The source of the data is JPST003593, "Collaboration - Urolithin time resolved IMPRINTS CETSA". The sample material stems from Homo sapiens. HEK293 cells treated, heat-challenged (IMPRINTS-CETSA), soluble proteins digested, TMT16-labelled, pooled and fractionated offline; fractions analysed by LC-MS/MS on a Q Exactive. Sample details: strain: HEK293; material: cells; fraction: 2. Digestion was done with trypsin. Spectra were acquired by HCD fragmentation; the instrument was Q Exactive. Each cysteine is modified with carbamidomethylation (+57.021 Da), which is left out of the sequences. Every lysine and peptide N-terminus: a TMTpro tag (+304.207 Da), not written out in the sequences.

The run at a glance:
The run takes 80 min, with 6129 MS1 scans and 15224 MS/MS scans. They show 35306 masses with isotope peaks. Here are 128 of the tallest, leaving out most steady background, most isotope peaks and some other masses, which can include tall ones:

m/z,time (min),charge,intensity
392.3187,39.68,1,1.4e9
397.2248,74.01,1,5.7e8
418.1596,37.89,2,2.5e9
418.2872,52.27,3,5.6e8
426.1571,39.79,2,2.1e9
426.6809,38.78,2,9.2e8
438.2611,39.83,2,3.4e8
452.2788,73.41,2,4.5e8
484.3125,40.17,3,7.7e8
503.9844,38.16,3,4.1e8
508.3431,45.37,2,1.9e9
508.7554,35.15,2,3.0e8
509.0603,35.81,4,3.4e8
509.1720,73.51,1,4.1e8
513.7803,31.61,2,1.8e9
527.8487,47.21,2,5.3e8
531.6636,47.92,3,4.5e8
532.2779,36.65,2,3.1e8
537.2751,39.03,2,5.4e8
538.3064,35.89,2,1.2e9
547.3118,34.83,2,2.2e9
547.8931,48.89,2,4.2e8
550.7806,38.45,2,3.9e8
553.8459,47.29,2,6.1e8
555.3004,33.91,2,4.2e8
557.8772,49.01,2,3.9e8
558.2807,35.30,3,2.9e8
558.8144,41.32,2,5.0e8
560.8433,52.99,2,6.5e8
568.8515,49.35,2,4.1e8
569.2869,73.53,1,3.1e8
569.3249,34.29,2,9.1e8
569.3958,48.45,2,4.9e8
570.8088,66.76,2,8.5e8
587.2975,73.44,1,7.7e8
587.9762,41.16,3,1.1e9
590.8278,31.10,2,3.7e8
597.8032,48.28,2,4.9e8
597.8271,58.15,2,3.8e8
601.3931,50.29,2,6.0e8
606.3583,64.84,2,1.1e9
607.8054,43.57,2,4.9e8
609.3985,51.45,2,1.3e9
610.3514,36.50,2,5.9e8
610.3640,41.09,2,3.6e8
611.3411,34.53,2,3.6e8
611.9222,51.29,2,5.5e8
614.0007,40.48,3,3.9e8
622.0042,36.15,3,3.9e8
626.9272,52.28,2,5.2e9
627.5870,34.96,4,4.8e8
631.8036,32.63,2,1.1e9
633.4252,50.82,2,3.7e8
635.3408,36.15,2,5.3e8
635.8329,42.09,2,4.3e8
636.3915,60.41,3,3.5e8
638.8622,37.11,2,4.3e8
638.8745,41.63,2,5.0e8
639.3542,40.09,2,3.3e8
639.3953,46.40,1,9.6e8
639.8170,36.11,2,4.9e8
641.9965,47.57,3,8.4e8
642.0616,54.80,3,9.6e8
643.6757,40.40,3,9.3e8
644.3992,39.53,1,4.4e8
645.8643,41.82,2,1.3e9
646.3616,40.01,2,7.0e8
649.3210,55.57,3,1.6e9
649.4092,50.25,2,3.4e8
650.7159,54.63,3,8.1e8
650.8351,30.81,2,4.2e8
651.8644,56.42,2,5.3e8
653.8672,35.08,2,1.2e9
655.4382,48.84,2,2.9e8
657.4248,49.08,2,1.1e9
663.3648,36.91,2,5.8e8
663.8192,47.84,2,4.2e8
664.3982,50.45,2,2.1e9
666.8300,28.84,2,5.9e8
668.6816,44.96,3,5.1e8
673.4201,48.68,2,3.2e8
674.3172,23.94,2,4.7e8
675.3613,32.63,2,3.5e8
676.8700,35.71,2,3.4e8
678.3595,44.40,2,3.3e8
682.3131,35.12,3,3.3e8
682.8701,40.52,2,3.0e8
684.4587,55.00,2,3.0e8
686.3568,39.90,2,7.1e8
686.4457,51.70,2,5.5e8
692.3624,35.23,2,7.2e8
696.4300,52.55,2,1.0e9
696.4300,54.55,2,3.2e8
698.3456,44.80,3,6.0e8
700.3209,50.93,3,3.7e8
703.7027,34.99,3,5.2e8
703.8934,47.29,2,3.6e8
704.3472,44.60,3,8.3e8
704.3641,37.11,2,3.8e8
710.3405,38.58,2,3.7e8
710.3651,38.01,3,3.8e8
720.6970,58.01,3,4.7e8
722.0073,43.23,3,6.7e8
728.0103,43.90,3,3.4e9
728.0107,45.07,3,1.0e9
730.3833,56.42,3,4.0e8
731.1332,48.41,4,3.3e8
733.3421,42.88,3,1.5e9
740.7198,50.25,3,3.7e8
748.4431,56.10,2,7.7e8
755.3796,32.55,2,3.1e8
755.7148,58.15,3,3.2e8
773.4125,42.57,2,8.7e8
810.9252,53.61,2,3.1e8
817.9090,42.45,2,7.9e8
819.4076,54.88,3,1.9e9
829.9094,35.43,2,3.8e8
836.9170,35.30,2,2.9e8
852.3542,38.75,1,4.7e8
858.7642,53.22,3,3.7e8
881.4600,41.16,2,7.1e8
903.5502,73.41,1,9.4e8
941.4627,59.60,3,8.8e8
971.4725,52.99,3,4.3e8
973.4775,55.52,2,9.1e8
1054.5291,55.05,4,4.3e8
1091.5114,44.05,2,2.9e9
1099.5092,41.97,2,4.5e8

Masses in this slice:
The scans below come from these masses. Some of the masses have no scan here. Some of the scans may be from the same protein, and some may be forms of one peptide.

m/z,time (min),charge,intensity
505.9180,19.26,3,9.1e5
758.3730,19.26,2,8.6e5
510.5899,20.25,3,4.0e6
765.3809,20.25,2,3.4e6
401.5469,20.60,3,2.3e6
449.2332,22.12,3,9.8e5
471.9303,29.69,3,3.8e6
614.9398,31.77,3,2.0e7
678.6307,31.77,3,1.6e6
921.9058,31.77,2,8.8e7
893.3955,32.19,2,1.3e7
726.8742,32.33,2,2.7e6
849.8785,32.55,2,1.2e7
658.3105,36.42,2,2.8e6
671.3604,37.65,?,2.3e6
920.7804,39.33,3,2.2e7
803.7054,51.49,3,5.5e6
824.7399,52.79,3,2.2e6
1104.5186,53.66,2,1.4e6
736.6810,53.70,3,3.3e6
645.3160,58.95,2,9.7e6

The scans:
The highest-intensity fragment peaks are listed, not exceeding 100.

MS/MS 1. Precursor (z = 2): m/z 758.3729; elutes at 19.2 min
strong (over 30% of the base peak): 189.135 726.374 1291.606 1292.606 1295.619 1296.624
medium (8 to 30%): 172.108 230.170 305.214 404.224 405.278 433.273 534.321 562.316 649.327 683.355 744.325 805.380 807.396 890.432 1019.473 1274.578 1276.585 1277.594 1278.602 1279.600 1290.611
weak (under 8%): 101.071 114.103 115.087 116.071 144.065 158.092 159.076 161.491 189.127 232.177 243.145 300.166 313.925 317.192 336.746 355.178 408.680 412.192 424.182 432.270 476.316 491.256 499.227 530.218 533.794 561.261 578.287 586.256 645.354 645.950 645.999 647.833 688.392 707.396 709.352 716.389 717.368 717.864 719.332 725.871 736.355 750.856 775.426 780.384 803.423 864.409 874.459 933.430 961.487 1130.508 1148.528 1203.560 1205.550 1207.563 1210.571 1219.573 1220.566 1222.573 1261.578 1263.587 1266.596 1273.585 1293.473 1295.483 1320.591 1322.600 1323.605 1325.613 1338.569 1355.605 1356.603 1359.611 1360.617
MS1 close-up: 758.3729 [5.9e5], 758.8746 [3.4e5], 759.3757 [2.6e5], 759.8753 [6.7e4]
Candidate sequences:
  QEM[Oxidation]ASASSSQR[Methyl]	0.90
Protein: Heterogeneous nuclear ribonucleoprotein A1 (HNRNPA1, P09651) (or a close relative)
Interpreted peaks:
- Imm-Q, 101.071
- y1-NH3, 172.108
- y1, 189.135
- y2-NH3, 300.166
- cleaved tag, 305.214
- y2, 317.192
- y3, 404.224
- a1, 405.278
- b1, 433.273
- y4, 491.256
- a2, 534.321
- y5-NH3, 561.261
- b2, 562.316
- y5, 578.287
- b3-CH4SO, 645.354
- y6, 649.327
- b3, 709.352
- b4-CH4SO, 716.389
- y7-NH3, 719.332
- prec-CH4SO++, 726.374
- y7, 736.355
- b4, 780.384
- b5-CH4SO, 803.423
- y8, 807.396
- b6-CH4SO, 874.459
- y9-CH4SO, 890.432
- b7-CH4SO, 961.487
- y10-CH4SO, 1019.473

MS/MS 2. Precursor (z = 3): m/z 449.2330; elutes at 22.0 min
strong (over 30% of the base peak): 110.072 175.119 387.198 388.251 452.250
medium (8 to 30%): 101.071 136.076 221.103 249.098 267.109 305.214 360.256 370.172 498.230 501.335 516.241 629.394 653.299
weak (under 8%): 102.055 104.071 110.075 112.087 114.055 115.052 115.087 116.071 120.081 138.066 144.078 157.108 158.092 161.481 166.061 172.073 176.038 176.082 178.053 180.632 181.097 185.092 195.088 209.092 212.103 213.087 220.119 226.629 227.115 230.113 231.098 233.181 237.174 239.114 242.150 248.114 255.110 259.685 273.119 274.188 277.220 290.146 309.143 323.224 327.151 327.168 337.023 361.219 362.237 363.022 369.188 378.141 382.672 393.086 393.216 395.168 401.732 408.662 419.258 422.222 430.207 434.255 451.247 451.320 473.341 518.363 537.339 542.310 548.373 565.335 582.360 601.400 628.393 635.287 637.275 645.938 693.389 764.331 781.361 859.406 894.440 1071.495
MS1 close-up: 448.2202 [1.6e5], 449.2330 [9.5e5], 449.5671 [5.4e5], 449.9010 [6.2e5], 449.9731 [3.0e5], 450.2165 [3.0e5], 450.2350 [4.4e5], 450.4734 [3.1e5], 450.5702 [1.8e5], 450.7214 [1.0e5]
Candidate sequences:
  M[Oxidation]LQHEPDR	0.99
Protein: Protein pelota homolog (PELO, Q9BRX2)
Interpreted peaks:
- Imm-Q, 101.071
- Imm-E, 102.055
- Imm-H, 110.072
- Imm-R-NH3, 112.087
- y1-H2O, 157.108
- y1-NH3, 158.092
- y1, 175.119
- internal-PD-CO, 185.092
- internal-PD, 213.087
- internal-HE-CO, 239.114
- internal-LQ, 242.150
- internal-HE-H2O, 249.098
- internal-HE, 267.109
- y2-NH3, 273.119
- y2, 290.146
- cleaved tag, 305.214
- y5++, 327.151
- y3-H2O, 369.188
- y3-NH3, 370.172
- y6-NH3++, 382.672
- y3, 387.198
- internal-QHE, 395.168
- b1, 452.250
- y4-H2O, 498.230
- b2-CH4SO, 501.335
- y4, 516.241
- a2, 537.339
- b2, 565.335
- b3-CH4SO, 629.394
- y5-H2O, 635.287
- y5, 653.299
- b3, 693.389
- y6-NH3, 764.331
- y6, 781.361
- y7, 894.440

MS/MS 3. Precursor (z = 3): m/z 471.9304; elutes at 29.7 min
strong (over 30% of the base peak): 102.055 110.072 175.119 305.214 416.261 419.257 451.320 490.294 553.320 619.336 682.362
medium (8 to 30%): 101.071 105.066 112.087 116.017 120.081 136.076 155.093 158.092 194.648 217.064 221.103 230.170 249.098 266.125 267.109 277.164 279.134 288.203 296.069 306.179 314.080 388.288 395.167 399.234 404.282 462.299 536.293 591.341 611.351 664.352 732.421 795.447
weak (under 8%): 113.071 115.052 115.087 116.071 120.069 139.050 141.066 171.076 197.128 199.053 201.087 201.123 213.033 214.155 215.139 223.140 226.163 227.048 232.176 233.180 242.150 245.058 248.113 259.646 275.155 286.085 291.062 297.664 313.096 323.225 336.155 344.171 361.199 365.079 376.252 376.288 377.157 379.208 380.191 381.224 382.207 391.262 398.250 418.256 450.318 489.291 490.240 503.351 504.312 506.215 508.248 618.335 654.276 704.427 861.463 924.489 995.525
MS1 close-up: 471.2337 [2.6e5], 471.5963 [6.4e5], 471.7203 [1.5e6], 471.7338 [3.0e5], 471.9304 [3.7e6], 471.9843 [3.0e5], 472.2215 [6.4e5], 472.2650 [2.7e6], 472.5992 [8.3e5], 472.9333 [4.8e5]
Candidate sequences:
  NAELEHQLR	0.99
Protein: Homer protein homolog 3 (HOMER3, Q9NSC5)
Interpreted peaks:
- Imm-Q, 101.071
- Imm-E, 102.055
- Imm-H, 110.072
- Imm-R-NH3, 112.087
- y1-NH3, 158.092
- y1, 175.119
- internal-AE, 201.087
- internal-QL-CO, 214.155
- internal-QL, 242.150
- internal-EH-H2O, 249.098
- internal-HQ, 266.125
- internal-EH, 267.109
- y4++, 277.164
- y2, 288.203
- cleaved tag, 305.214
- internal-EHQ-H2O, 377.157
- internal-HQL, 379.208
- internal-LEH, 380.191
- a1, 391.262
- internal-EHQ, 395.167
- y3-H2O, 398.250
- y3-NH3, 399.234
- y3, 416.261
- b1, 419.257
- a2, 462.299
- b2, 490.294
- internal-LEHQ, 508.248
- y4-NH3, 536.293
- y4, 553.320
- a3, 591.341
- b3, 619.336
- y5-H2O, 664.352
- y5, 682.362
- a4, 704.427
- b4, 732.421
- y6, 795.447
- b5, 861.463
- y7, 924.489
- y8, 995.525

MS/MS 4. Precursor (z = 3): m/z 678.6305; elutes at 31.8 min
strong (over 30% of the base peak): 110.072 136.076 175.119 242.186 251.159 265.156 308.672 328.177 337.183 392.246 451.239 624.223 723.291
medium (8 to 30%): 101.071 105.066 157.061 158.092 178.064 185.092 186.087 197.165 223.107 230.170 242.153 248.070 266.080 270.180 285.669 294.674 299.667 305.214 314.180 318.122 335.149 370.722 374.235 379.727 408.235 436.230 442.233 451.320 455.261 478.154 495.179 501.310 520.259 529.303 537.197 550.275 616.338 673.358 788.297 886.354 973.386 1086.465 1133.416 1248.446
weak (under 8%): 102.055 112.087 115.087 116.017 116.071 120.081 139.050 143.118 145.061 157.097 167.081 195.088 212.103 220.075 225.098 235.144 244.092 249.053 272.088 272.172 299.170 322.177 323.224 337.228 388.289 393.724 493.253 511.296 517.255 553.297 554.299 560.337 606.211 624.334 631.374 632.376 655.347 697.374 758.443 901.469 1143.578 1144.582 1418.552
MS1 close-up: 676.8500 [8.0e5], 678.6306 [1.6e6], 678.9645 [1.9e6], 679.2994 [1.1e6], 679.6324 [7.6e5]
Candidate sequences:
  SHSGIDCSYVECCR	0.99
Protein: Protein YAE1 homolog (YAE1, Q9NRH1)
Interpreted peaks:
- Imm-E, 102.055
- Imm-H, 110.072
- Imm-R-NH3, 112.087
- Imm-Y, 136.076
- internal-SG, 145.061
- y1-NH3, 158.092
- y1, 175.119
- internal-CS-CO, 220.075
- internal-HS, 225.098
- internal-CS, 248.070
- b2++, 265.156
- b3-H2O++, 299.667
- cleaved tag, 305.214
- b3++, 308.672
- y2-NH3, 318.122
- b4-H2O++, 328.177
- y2, 335.149
- b4++, 337.183
- b1, 392.246
- b5++, 393.724
- b6-H2O++, 442.233
- b6++, 451.239
- y3-NH3, 478.154
- y3, 495.179
- a2, 501.310
- b2-H2O, 511.296
- b2, 529.303
- y4-H2O, 606.211
- b3, 616.338
- y4, 624.223
- b4-H2O, 655.347
- b4, 673.358
- y5, 723.291
- y6, 886.354
- b6, 901.469
- y7, 973.386
- y8, 1133.416
- y9, 1248.446
- y11, 1418.552

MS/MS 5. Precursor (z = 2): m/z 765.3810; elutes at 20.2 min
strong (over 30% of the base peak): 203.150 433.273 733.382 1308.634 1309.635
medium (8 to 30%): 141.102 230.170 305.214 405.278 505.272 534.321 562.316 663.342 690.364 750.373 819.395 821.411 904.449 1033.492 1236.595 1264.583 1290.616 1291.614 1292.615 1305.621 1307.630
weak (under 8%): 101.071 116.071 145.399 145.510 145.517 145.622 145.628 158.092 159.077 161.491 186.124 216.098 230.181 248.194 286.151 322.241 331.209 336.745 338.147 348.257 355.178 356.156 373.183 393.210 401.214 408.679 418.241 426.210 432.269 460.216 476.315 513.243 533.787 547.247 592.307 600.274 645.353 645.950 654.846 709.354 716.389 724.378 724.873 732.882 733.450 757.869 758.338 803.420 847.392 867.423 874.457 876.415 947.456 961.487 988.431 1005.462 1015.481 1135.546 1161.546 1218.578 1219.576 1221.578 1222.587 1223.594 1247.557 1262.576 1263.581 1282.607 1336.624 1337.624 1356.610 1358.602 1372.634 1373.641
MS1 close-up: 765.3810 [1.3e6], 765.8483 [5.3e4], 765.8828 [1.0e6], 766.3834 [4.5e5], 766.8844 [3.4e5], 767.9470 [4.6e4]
Relative to scan 1, this peptide measures about 14.02 Da heavier. Recurring here: that scan's b1, b2 and b3. Moved by the same mass: scan 1's y1 to 203.150, y2 to 331.209, y3 to 418.241, y4 to 505.272, y5 to 592.307.
Candidate sequences:
  QEM[Oxidation]ASASSSQR[Dimethyl]	0.90
Protein: Heterogeneous nuclear ribonucleoprotein A1 (HNRNPA1, P09651) (or a close relative)
Interpreted peaks:
- Imm-Q, 101.071
- y1-NH3, 186.124
- y1, 203.150
- cleaved tag, 305.214
- y2, 331.209
- y3-NH3, 401.214
- a1, 405.278
- y3, 418.241
- b1, 433.273
- y4, 505.272
- a2, 534.321
- b2, 562.316
- y5, 592.307
- b3-CH4SO, 645.353
- y6, 663.342
- b3, 709.354
- b4-CH4SO, 716.389
- prec-CH4SO++, 733.382
- y7, 750.373
- b5-CH4SO, 803.420
- y8, 821.411
- b5, 867.423
- b6-CH4SO, 874.457
- y9-CH4SO, 904.449
- b7-CH4SO, 961.487
- y10-CH4SO, 1033.492

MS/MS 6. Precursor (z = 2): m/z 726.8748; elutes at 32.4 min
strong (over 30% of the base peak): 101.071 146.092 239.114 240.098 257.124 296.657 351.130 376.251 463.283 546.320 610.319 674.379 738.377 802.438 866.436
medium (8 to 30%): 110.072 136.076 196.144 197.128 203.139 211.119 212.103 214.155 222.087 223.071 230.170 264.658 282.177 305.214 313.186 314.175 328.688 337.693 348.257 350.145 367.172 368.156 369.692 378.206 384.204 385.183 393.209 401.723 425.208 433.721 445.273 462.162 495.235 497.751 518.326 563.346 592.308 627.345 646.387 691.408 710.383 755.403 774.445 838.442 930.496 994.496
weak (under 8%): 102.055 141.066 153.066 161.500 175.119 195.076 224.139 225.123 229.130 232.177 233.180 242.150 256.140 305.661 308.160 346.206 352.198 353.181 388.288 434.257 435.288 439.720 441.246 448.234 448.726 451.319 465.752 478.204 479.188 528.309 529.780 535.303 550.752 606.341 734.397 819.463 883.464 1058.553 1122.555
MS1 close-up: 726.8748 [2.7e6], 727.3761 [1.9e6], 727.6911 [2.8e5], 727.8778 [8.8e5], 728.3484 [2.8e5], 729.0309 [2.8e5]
Candidate sequences:
  ASM[Oxidation]QQQQQLA	0.99
Protein: Chromatin target of PRMT1 protein (CHTOP, Q9Y3Y2)
Interpreted peaks:
- Imm-Q, 101.071
- y2, 203.139
- cleaved tag, 305.214
- y3-H2O, 313.186
- a1, 348.257
- b1, 376.251
- internal-QQQ, 385.183
- a2, 435.288
- y4-H2O, 441.246
- b2-H2O, 445.273
- b2, 463.283
- b3-CH4SO, 546.320
- b3-H2O, 592.308
- b3, 610.319
- b4-CH4SO, 674.379
- a4, 710.383
- b4, 738.377
- b5-CH4SO, 802.438
- a5, 838.442
- b5, 866.436
- b6-CH4SO, 930.496
- b6, 994.496
- b7-CH4SO, 1058.553
- b7, 1122.555

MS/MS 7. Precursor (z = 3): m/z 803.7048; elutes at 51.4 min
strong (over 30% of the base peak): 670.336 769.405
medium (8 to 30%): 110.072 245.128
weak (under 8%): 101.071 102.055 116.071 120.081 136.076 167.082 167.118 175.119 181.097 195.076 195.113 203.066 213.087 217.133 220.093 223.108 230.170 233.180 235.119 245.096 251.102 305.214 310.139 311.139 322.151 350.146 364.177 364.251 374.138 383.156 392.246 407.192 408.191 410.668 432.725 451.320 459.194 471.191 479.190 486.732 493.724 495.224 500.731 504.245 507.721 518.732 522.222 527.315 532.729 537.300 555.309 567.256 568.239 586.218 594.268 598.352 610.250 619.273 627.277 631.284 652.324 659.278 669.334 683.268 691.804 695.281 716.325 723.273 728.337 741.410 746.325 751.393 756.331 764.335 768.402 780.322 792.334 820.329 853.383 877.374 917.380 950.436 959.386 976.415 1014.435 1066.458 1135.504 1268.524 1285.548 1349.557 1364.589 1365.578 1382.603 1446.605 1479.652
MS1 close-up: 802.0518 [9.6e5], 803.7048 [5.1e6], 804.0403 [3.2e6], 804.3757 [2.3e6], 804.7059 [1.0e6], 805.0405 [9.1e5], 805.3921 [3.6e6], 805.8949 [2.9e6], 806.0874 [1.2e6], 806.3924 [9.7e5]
Candidate sequences:
  SYDVPPPPM[Oxidation]EPDHPFYSN	0.99
Protein: Phosphoglycerate mutase 1 (PGAM1, P18669) (or a close relative)
Interpreted peaks:
- Imm-E, 102.055
- Imm-H, 110.072
- Imm-F, 120.081
- Imm-Y, 136.076
- internal-PP-CO, 167.118
- internal-PP, 195.113
- y2-NH3, 203.066
- internal-PD, 213.087
- internal-PF-CO, 217.133
- y2, 220.093
- internal-YS-CO, 223.108
- internal-HP, 235.119
- internal-PM[Oxidation], 245.096
- internal-PF, 245.128
- internal-YS, 251.102
- cleaved tag, 305.214
- internal-FY, 311.139
- internal-PDH, 350.146
- a1, 364.251
- internal-PM[Oxidation]E, 374.138
- y3, 383.156
- b1, 392.246
- internal-PFY, 408.191
- internal-PPM[Oxidation]E, 471.191
- internal-EPDH, 479.190
- internal-PFYS, 495.224
- a2, 527.315
- b2-H2O, 537.300
- b2, 555.309
- internal-PPPM[Oxidation]E, 568.239
- internal-PM[Oxidation]EPD, 586.218
- internal-PDHPF, 594.268
- y5-NH3, 610.250
- y5, 627.277
- b3-H2O, 652.324
- b3, 670.336
- internal-PPM[Oxidation]EPD, 683.268
- internal-PM[Oxidation]EPDH, 723.273
- a4, 741.410
- y6-H2O, 746.325
- b4-H2O, 751.393
- y6, 764.335
- b4, 769.405
- y8-NH3, 959.386
- y8, 976.415
- y11-CH4SO, 1285.548
- y11, 1349.557
- y12-CH4SO, 1382.603
- y12, 1446.605
- y13-CH4SO, 1479.652

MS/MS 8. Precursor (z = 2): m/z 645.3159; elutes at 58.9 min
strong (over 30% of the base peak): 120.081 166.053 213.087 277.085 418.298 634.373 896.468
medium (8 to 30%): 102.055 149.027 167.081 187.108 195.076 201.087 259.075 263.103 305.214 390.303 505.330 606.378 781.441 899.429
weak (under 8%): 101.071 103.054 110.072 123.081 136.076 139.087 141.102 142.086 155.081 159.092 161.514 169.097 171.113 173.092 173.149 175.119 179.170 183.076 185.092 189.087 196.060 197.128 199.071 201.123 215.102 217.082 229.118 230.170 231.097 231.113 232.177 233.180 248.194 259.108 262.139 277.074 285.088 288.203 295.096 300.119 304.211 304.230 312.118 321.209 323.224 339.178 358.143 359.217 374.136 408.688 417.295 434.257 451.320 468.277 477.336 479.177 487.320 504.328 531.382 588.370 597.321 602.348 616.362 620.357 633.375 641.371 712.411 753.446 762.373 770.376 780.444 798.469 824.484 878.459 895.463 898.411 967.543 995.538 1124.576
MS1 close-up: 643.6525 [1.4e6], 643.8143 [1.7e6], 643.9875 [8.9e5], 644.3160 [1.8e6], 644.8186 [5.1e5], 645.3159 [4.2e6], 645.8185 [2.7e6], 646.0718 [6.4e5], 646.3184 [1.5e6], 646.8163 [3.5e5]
Candidate sequences:
  LSEFDVEM[Oxidation]	0.99
Protein: Thimet oligopeptidase (THOP1, P52888)
Interpreted peaks:
- Imm-E, 102.055
- Imm-F, 120.081
- y1, 166.053
- internal-DV-CO, 187.108
- internal-SE-CO, 189.087
- internal-SE-H2O, 199.071
- internal-VE-CO, 201.123
- internal-DV, 215.102
- internal-SE, 217.082
- internal-VE, 229.118
- y2-CH4SO, 231.097
- internal-FD, 263.103
- y2-H2O, 277.085
- y2, 295.096
- cleaved tag, 305.214
- a1, 390.303
- b1, 418.298
- a2, 477.336
- internal-SEFD, 479.177
- b2-H2O, 487.320
- b2, 505.330
- a3, 606.378
- b3-H2O, 616.362
- b3, 634.373
- a4, 753.446
- b4, 781.441
- b5-H2O, 878.459
- b5, 896.468
- a6, 967.543
- b6, 995.538
- b7, 1124.576

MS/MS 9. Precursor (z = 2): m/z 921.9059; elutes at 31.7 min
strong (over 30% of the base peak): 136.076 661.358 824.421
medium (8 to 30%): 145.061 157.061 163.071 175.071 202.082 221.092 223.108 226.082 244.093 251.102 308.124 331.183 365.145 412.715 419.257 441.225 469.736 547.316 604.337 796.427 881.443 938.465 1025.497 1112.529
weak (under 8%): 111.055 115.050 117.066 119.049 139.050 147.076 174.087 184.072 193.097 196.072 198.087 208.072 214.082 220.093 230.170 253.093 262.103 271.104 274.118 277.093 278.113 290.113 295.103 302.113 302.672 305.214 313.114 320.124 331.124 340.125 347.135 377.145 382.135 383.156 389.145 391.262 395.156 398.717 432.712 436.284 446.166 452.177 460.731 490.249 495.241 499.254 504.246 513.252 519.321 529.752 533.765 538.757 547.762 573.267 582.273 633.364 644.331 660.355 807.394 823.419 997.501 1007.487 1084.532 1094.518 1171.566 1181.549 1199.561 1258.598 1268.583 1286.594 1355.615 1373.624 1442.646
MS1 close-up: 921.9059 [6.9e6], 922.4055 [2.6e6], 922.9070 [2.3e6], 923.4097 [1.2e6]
Candidate sequences:
  NQGGYGGSSSSSSYGSG	0.99
Protein: Heterogeneous nuclear ribonucleoprotein A1 (HNRNPA1, P09651) (or a close relative)
Interpreted peaks:
- internal-GG, 115.050
- Imm-Y, 136.076
- y2-H2O, 145.061
- internal-SS-CO, 147.076
- internal-SS-H2O, 157.061
- y2, 163.071
- internal-SS, 175.071
- internal-GY-CO, 193.097
- y3-H2O, 202.082
- y3, 220.093
- internal-GY, 221.092
- internal-SY-CO, 223.108
- internal-SSS-H2O, 244.093
- internal-SY, 251.102
- internal-SSS, 262.103
- internal-GGY, 278.113
- internal-SYG-H2O, 290.113
- cleaved tag, 305.214
- internal-SYG, 308.124
- y4-H2O, 365.145
- y4, 383.156
- a1, 391.262
- internal-SSYG, 395.156
- b1, 419.257
- y5-H2O, 452.177
- a2, 519.321
- b2, 547.316
- b3, 604.337
- a4, 633.364
- b4-NH3, 644.331
- b4, 661.358
- a5, 796.427
- b5-NH3, 807.394
- b5, 824.421
- b6, 881.443
- b7, 938.465
- a8, 997.501
- b8-H2O, 1007.487
- b8, 1025.497
- a9, 1084.532
- b9-H2O, 1094.518
- b9, 1112.529
- a10, 1171.566
- b10-H2O, 1181.549
- b10, 1199.561
- a11, 1258.598
- b11-H2O, 1268.583
- b11, 1286.594
- b12-H2O, 1355.615
- b12, 1373.624
- b13-H2O, 1442.646

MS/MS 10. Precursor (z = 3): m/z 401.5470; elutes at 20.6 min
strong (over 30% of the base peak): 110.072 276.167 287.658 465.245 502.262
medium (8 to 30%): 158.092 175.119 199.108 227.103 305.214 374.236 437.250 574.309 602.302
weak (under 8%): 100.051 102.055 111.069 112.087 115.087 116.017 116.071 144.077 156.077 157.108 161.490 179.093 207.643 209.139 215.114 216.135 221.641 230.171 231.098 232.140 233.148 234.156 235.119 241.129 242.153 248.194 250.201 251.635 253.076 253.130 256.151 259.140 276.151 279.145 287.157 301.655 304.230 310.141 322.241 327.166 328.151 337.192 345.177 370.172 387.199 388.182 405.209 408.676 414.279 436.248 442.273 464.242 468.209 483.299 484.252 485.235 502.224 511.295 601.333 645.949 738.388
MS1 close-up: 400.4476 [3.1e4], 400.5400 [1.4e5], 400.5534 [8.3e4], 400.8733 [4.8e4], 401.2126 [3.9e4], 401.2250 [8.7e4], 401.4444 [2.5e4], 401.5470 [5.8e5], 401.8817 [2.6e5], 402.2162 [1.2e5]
Candidate sequences:
  CHVPETR	0.99
Protein: Thimet oligopeptidase (THOP1, P52888)
Interpreted peaks:
- Imm-E, 102.055
- Imm-H, 110.072
- Imm-R-NH3, 112.087
- y1-H2O, 157.108
- y1-NH3, 158.092
- y1, 175.119
- internal-PE-CO, 199.108
- internal-PE, 227.103
- internal-ET, 231.098
- y4++, 251.635
- y2-NH3, 259.140
- y2, 276.167
- b2++, 301.655
- cleaved tag, 305.214
- internal-PET-H2O, 310.141
- internal-PET, 328.151
- y3-H2O, 387.199
- y3-NH3, 388.182
- y3, 405.209
- a1, 437.250
- b5++, 464.242
- b1, 465.245
- y4-H2O, 484.252
- y4-NH3, 485.235
- y4, 502.262
- a2, 574.309
- y5, 601.333
- b2, 602.302
- y6, 738.388

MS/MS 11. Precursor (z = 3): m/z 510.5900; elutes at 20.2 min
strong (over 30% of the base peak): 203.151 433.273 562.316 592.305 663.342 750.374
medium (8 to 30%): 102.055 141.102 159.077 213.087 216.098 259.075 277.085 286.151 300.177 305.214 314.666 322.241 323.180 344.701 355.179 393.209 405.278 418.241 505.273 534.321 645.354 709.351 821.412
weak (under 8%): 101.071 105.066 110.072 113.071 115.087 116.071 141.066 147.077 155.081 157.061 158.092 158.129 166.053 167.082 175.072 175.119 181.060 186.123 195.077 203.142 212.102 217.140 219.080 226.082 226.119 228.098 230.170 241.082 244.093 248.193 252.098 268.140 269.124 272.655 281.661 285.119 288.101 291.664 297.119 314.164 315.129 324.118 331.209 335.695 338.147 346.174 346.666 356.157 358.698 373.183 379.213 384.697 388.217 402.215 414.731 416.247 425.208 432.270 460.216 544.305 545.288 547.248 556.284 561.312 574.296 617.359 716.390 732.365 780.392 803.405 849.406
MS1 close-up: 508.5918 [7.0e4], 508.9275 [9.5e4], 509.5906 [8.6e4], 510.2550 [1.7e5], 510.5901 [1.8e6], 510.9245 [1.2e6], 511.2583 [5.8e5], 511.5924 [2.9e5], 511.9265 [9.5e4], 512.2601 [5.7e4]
The same neutral mass as scan 5, in a different charge state and at about the same time. Recurring here: scan 5's y1, y2, y3, y4, y5, y6, y7 and y8.
Candidate sequences:
  QEM[Oxidation]ASASSSQR[Dimethyl]	0.90
Protein: Heterogeneous nuclear ribonucleoprotein A1 (HNRNPA1, P09651) (or a close relative)
Interpreted peaks:
- Imm-Q, 101.071
- Imm-E, 102.055
- internal-AS-H2O, 141.066
- internal-SS-CO, 147.077
- internal-SS-H2O, 157.061
- internal-AS, 159.077
- internal-SS, 175.072
- y1-NH3, 186.123
- y1, 203.151
- internal-SQ, 216.098
- internal-M[Oxidation]A, 219.080
- internal-EM[Oxidation]-H2O, 259.075
- internal-EM[Oxidation], 277.085
- cleaved tag, 305.214
- y2, 331.209
- a1, 405.278
- y3, 418.241
- b1, 433.273
- y4, 505.273
- a2, 534.321
- b2-H2O, 544.305
- b2-NH3, 545.288
- b2, 562.316
- y5-H2O, 574.296
- y5, 592.305
- b3-CH4SO, 645.354
- y6, 663.342
- b3, 709.351
- b4-CH4SO, 716.390
- y7-H2O, 732.365
- y7, 750.374
- b4, 780.392
- y8-H2O, 803.405
- y8, 821.412
- b5-H2O, 849.406

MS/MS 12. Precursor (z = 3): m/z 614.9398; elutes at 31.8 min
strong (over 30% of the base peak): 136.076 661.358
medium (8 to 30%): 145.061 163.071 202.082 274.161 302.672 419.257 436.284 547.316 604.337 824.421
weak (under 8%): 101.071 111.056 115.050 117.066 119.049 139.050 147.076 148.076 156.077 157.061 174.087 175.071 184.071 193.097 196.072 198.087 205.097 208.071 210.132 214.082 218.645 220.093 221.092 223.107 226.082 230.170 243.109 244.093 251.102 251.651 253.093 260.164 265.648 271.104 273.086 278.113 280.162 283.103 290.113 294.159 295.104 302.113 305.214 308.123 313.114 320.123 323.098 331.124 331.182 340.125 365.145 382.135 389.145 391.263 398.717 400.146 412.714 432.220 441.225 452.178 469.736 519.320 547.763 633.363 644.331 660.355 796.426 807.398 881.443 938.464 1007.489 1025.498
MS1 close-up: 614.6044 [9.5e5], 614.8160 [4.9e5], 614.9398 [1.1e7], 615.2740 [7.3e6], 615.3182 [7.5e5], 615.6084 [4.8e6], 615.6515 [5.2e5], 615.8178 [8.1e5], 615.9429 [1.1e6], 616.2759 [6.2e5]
Same neutral mass as scan 9, at another charge and at about the same time. Shared peaks include scan 9's b3, b4, b5, b6, b7, b8, y2 and y3.
Candidate sequences:
  NQGGYGGSSSSSSYGSG	0.99
Protein: Heterogeneous nuclear ribonucleoprotein A1 (HNRNPA1, P09651) (or a close relative)
Interpreted peaks:
- Imm-Q, 101.071
- internal-GG, 115.050
- Imm-Y, 136.076
- y2-H2O, 145.061
- internal-SS-CO, 147.076
- internal-SS-H2O, 157.061
- y2, 163.071
- internal-SS, 175.071
- internal-GY-CO, 193.097
- y3-H2O, 202.082
- y3, 220.093
- internal-GY, 221.092
- internal-SY-CO, 223.107
- internal-QGG, 243.109
- internal-SY, 251.102
- internal-GGY, 278.113
- internal-SYG-H2O, 290.113
- cleaved tag, 305.214
- internal-SYG, 308.123
- y4-H2O, 365.145
- a1, 391.263
- b1, 419.257
- y5-H2O, 452.178
- a2, 519.320
- b2, 547.316
- b3, 604.337
- a4, 633.363
- b4-NH3, 644.331
- b4, 661.358
- a5, 796.426
- b5-NH3, 807.398
- b5, 824.421
- b6, 881.443
- b7, 938.464
- b8-H2O, 1007.489
- b8, 1025.498

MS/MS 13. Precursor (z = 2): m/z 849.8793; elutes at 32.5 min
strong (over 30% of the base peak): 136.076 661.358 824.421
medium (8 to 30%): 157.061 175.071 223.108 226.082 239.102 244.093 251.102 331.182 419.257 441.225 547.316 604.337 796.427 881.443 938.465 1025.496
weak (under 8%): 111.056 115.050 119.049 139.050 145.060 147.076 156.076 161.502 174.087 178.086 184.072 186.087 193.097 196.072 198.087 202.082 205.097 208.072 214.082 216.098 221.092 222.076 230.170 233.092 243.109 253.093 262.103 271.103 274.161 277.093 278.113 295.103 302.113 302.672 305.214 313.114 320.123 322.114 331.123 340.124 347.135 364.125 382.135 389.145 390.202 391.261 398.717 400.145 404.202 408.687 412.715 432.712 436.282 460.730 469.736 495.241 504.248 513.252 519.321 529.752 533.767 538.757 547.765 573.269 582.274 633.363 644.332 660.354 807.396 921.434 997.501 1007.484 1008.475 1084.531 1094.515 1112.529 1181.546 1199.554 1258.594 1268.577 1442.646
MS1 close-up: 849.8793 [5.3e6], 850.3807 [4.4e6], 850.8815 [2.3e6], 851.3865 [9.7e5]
Relative to scan 9, this peptide measures about 144.05 Da lighter. Shared peaks include that scan's b3, b4, b5, b6, b7, b8, b9 and b10. Moved by the same mass: that scan's y4 to 239.102 (y2 here).
Candidate sequences:
  NQGGYGGSSSSSSYG	0.99
Protein: Heterogeneous nuclear ribonucleoprotein A1 (HNRNPA1, P09651) (or a close relative)
Interpreted peaks:
- internal-GG, 115.050
- Imm-Y, 136.076
- internal-GS, 145.060
- internal-SS-CO, 147.076
- internal-SS-H2O, 157.061
- internal-SS, 175.071
- internal-GGS-H2O, 184.072
- internal-QG, 186.087
- internal-GGS, 202.082
- y2-H2O, 221.092
- internal-SY-CO, 223.108
- internal-SY-H2O, 233.092
- y2, 239.102
- internal-QGG, 243.109
- internal-SSS-H2O, 244.093
- internal-SY, 251.102
- internal-SSS, 262.103
- internal-GGY, 278.113
- cleaved tag, 305.214
- a1, 391.261
- b1, 419.257
- a2, 519.321
- b2, 547.316
- b3, 604.337
- a4, 633.363
- b4-NH3, 644.332
- b4, 661.358
- a5, 796.427
- b5-NH3, 807.396
- b5, 824.421
- b6, 881.443
- b7-NH3, 921.434
- b7, 938.465
- a8, 997.501
- b8-H2O, 1007.484
- b8-NH3, 1008.475
- b8, 1025.496
- a9, 1084.531
- b9-H2O, 1094.515
- b9, 1112.529
- b10-H2O, 1181.546
- b10, 1199.554
- b11-H2O, 1268.577
- b13-H2O, 1442.646

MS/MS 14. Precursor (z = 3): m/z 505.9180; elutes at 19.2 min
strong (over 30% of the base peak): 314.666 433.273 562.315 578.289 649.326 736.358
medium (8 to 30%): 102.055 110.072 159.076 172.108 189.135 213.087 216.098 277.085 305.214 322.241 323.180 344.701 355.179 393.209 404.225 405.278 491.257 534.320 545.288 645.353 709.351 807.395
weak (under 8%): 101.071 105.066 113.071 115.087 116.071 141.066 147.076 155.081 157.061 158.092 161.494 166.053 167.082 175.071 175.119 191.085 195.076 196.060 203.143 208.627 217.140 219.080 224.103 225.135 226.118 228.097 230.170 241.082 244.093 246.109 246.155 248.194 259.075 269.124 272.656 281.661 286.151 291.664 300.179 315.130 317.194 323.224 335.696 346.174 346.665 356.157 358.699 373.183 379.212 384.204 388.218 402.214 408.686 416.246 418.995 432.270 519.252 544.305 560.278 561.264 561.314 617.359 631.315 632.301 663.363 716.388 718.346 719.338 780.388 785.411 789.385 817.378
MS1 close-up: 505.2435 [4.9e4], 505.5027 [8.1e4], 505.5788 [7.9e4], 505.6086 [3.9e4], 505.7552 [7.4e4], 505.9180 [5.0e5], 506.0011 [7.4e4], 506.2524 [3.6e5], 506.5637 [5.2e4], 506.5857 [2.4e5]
The same neutral mass as scan 1, in a different charge state and at about the same time. Recurring here: scan 1's y1, y2, y3, y4, y5, y6, y7 and y8.
Candidate sequences:
  QEM[Oxidation]ASASSSQR[Methyl]	0.85
Protein: Heterogeneous nuclear ribonucleoprotein A1 (HNRNPA1, P09651) (or a close relative)
Interpreted peaks:
- Imm-Q, 101.071
- Imm-E, 102.055
- internal-AS-H2O, 141.066
- internal-SS-CO, 147.076
- internal-SS-H2O, 157.061
- internal-AS, 159.076
- y1-NH3, 172.108
- internal-SS, 175.071
- y1, 189.135
- internal-M[Oxidation]A-CO, 191.085
- internal-SQ, 216.098
- internal-M[Oxidation]A, 219.080
- internal-SAS-H2O, 228.097
- internal-SAS, 246.109
- internal-EM[Oxidation]-H2O, 259.075
- internal-EM[Oxidation], 277.085
- cleaved tag, 305.214
- y2, 317.194
- y3, 404.225
- a1, 405.278
- b1, 433.273
- y4, 491.257
- a2, 534.320
- b2-H2O, 544.305
- b2-NH3, 545.288
- y5-H2O, 560.278
- y5-NH3, 561.264
- b2, 562.315
- y5, 578.289
- y6-H2O, 631.315
- y6-NH3, 632.301
- b3-CH4SO, 645.353
- y6, 649.326
- b3, 709.351
- b4-CH4SO, 716.388
- y7-H2O, 718.346
- y7-NH3, 719.338
- y7, 736.358
- b4, 780.388
- y8-H2O, 789.385
- y8, 807.395

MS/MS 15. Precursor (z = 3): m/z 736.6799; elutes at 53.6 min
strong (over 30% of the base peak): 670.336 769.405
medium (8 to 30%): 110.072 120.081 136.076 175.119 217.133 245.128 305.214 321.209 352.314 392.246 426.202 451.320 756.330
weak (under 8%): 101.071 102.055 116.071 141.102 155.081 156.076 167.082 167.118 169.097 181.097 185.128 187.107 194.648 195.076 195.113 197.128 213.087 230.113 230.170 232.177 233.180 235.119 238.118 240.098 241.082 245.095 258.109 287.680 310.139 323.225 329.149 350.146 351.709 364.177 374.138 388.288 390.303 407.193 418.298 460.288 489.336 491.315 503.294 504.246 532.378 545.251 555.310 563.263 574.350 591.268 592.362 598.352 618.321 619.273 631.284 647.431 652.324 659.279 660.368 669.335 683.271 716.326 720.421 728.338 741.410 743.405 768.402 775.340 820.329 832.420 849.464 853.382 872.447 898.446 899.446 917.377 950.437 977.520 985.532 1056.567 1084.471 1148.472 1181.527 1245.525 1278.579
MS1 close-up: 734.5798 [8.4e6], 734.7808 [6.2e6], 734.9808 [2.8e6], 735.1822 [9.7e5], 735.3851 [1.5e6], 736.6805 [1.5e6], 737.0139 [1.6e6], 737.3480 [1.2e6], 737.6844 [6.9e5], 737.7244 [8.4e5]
Against scan 7, this peptide measures about 201.07 Da lighter. Shared peaks include that scan's b1, b2, b3 and b4. Moved by the same mass: that scan's y5 to 426.202 (y3 here), y6 to 563.263 (y4 here), y8 to 775.340 (y6 here), y11 to 1148.472 (y9 here), y12 to 1245.525 (y10 here).
Candidate sequences:
  SYDVPPPPM[Oxidation]EPDHPFY	0.99
Protein: Phosphoglycerate mutase 1 (PGAM1, P18669) (or a close relative)
Interpreted peaks:
- Imm-E, 102.055
- Imm-H, 110.072
- Imm-F, 120.081
- Imm-Y, 136.076
- cleaved tag, 305.214
- y2, 329.149
- internal-PDH, 350.146
- internal-PM[Oxidation]E, 374.138
- b1, 392.246
- y3, 426.202
- y4-H2O, 545.251
- b2, 555.310
- y4, 563.263
- b3-H2O, 652.324
- b3, 670.336
- internal-PPM[Oxidation]EPD, 683.271
- a4, 741.410
- b4, 769.405
- y6, 775.340
- y9-CH4SO, 1084.471
- y9, 1148.472
- y10-CH4SO, 1181.527
- y10, 1245.525
- y11-CH4SO, 1278.579

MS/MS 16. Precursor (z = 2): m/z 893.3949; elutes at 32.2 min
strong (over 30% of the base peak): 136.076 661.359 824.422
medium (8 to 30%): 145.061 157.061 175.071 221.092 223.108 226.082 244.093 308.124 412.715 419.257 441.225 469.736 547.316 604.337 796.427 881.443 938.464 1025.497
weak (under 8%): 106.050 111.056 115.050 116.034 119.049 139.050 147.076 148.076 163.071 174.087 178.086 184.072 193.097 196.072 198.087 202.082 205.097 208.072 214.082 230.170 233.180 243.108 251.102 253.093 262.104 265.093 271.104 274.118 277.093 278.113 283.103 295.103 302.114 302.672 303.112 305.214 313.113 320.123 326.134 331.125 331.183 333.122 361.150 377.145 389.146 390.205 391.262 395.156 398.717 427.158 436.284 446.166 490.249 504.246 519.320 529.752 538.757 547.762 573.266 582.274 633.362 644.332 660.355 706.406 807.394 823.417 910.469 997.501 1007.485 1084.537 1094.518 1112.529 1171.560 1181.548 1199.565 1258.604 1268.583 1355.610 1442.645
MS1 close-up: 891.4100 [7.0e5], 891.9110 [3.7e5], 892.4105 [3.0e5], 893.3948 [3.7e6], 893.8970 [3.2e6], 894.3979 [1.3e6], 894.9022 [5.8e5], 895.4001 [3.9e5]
Relative to scan 9, the neutral mass is about 57.02 Da lighter. Recurring here: scan 9's b3, b4, b5, b6, b7, b8, b9 and b10. Moved by the same mass: that scan's y2 to 106.050 (y1 here), y3 to 163.071 (y2 here), y4 to 326.134 (y3 here).
Candidate sequences:
  NQGGYGGSSSSSSYGS	0.99
Protein: Heterogeneous nuclear ribonucleoprotein A1 (HNRNPA1, P09651) (or a close relative)
Interpreted peaks:
- y1, 106.050
- internal-GG, 115.050
- Imm-Y, 136.076
- y2-H2O, 145.061
- internal-SS-CO, 147.076
- internal-SS-H2O, 157.061
- y2, 163.071
- internal-SS, 175.071
- internal-GGS-H2O, 184.072
- internal-GY-CO, 193.097
- internal-GGS, 202.082
- internal-GY, 221.092
- internal-SY-CO, 223.108
- internal-QGG, 243.108
- internal-SSS-H2O, 244.093
- internal-SY, 251.102
- internal-SSS, 262.104
- internal-GGY, 278.113
- cleaved tag, 305.214
- y3-H2O, 308.124
- y3, 326.134
- a1, 391.262
- y4-H2O, 395.156
- b1, 419.257
- a2, 519.320
- b2, 547.316
- b3, 604.337
- a4, 633.362
- b4-NH3, 644.332
- b4, 661.359
- a5, 796.427
- b5-NH3, 807.394
- b5, 824.422
- b6, 881.443
- a7, 910.469
- b7, 938.464
- a8, 997.501
- b8-H2O, 1007.485
- b8, 1025.497
- a9, 1084.537
- b9-H2O, 1094.518
- b9, 1112.529
- a10, 1171.560
- b10-H2O, 1181.548
- b10, 1199.565
- b11-H2O, 1268.583
- b12-H2O, 1355.610
- b13-H2O, 1442.645

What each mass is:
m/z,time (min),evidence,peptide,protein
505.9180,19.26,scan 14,QEM[Oxidation]ASASSSQR[Methyl],HNRNPA1 (or a close relative)
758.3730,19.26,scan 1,QEM[Oxidation]ASASSSQR[Methyl],HNRNPA1 (or a close relative)
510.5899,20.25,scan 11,QEM[Oxidation]ASASSSQR[Dimethyl],HNRNPA1 (or a close relative)
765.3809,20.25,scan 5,QEM[Oxidation]ASASSSQR[Dimethyl],HNRNPA1 (or a close relative)
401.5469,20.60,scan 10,CHVPETR,THOP1
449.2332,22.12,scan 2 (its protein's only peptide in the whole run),M[Oxidation]LQHEPDR,PELO (rests on one peptide)
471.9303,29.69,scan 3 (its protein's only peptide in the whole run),NAELEHQLR,HOMER3 (rests on one peptide)
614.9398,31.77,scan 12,NQGGYGGSSSSSSYGSG,HNRNPA1 (or a close relative)
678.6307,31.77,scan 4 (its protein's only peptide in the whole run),SHSGIDCSYVECCR,YAE1 (rests on one peptide)
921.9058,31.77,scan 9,NQGGYGGSSSSSSYGSG,HNRNPA1 (or a close relative)
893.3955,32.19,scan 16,NQGGYGGSSSSSSYGS,HNRNPA1 (or a close relative)
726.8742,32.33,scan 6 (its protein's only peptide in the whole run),ASM[Oxidation]QQQQQLA,CHTOP (rests on one peptide)
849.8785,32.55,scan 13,NQGGYGGSSSSSSYG,HNRNPA1 (or a close relative)
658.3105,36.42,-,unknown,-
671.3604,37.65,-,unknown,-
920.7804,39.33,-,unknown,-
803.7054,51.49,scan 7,SYDVPPPPM[Oxidation]EPDHPFYSN,PGAM1 (or a close relative)
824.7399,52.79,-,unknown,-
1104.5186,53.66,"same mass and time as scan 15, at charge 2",SYDVPPPPM[Oxidation]EPDHPFY,PGAM1 (or a close relative)
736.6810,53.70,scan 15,SYDVPPPPM[Oxidation]EPDHPFY,PGAM1 (or a close relative)
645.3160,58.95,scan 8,LSEFDVEM[Oxidation],THOP1

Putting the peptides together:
- Scans 1, 5, 9, 11, 12, 13, 14 and 16: 4 peptides of Heterogeneous nuclear ribonucleoprotein A1 (HNRNPA1, P09651). These scans cover residues 184-194 and 353-369 of its 372 residues. Each could also come from a close relative.
- Scans 7 and 15: 2 peptides of Phosphoglycerate mutase 1 (PGAM1, P18669). These scans cover residues 118-135 of its 254 residues. Each could also come from a close relative.
- Scans 8 and 10: 2 peptides of Thimet oligopeptidase (THOP1, P52888). These scans cover residues 105-112 and 231-237 of its 689 residues.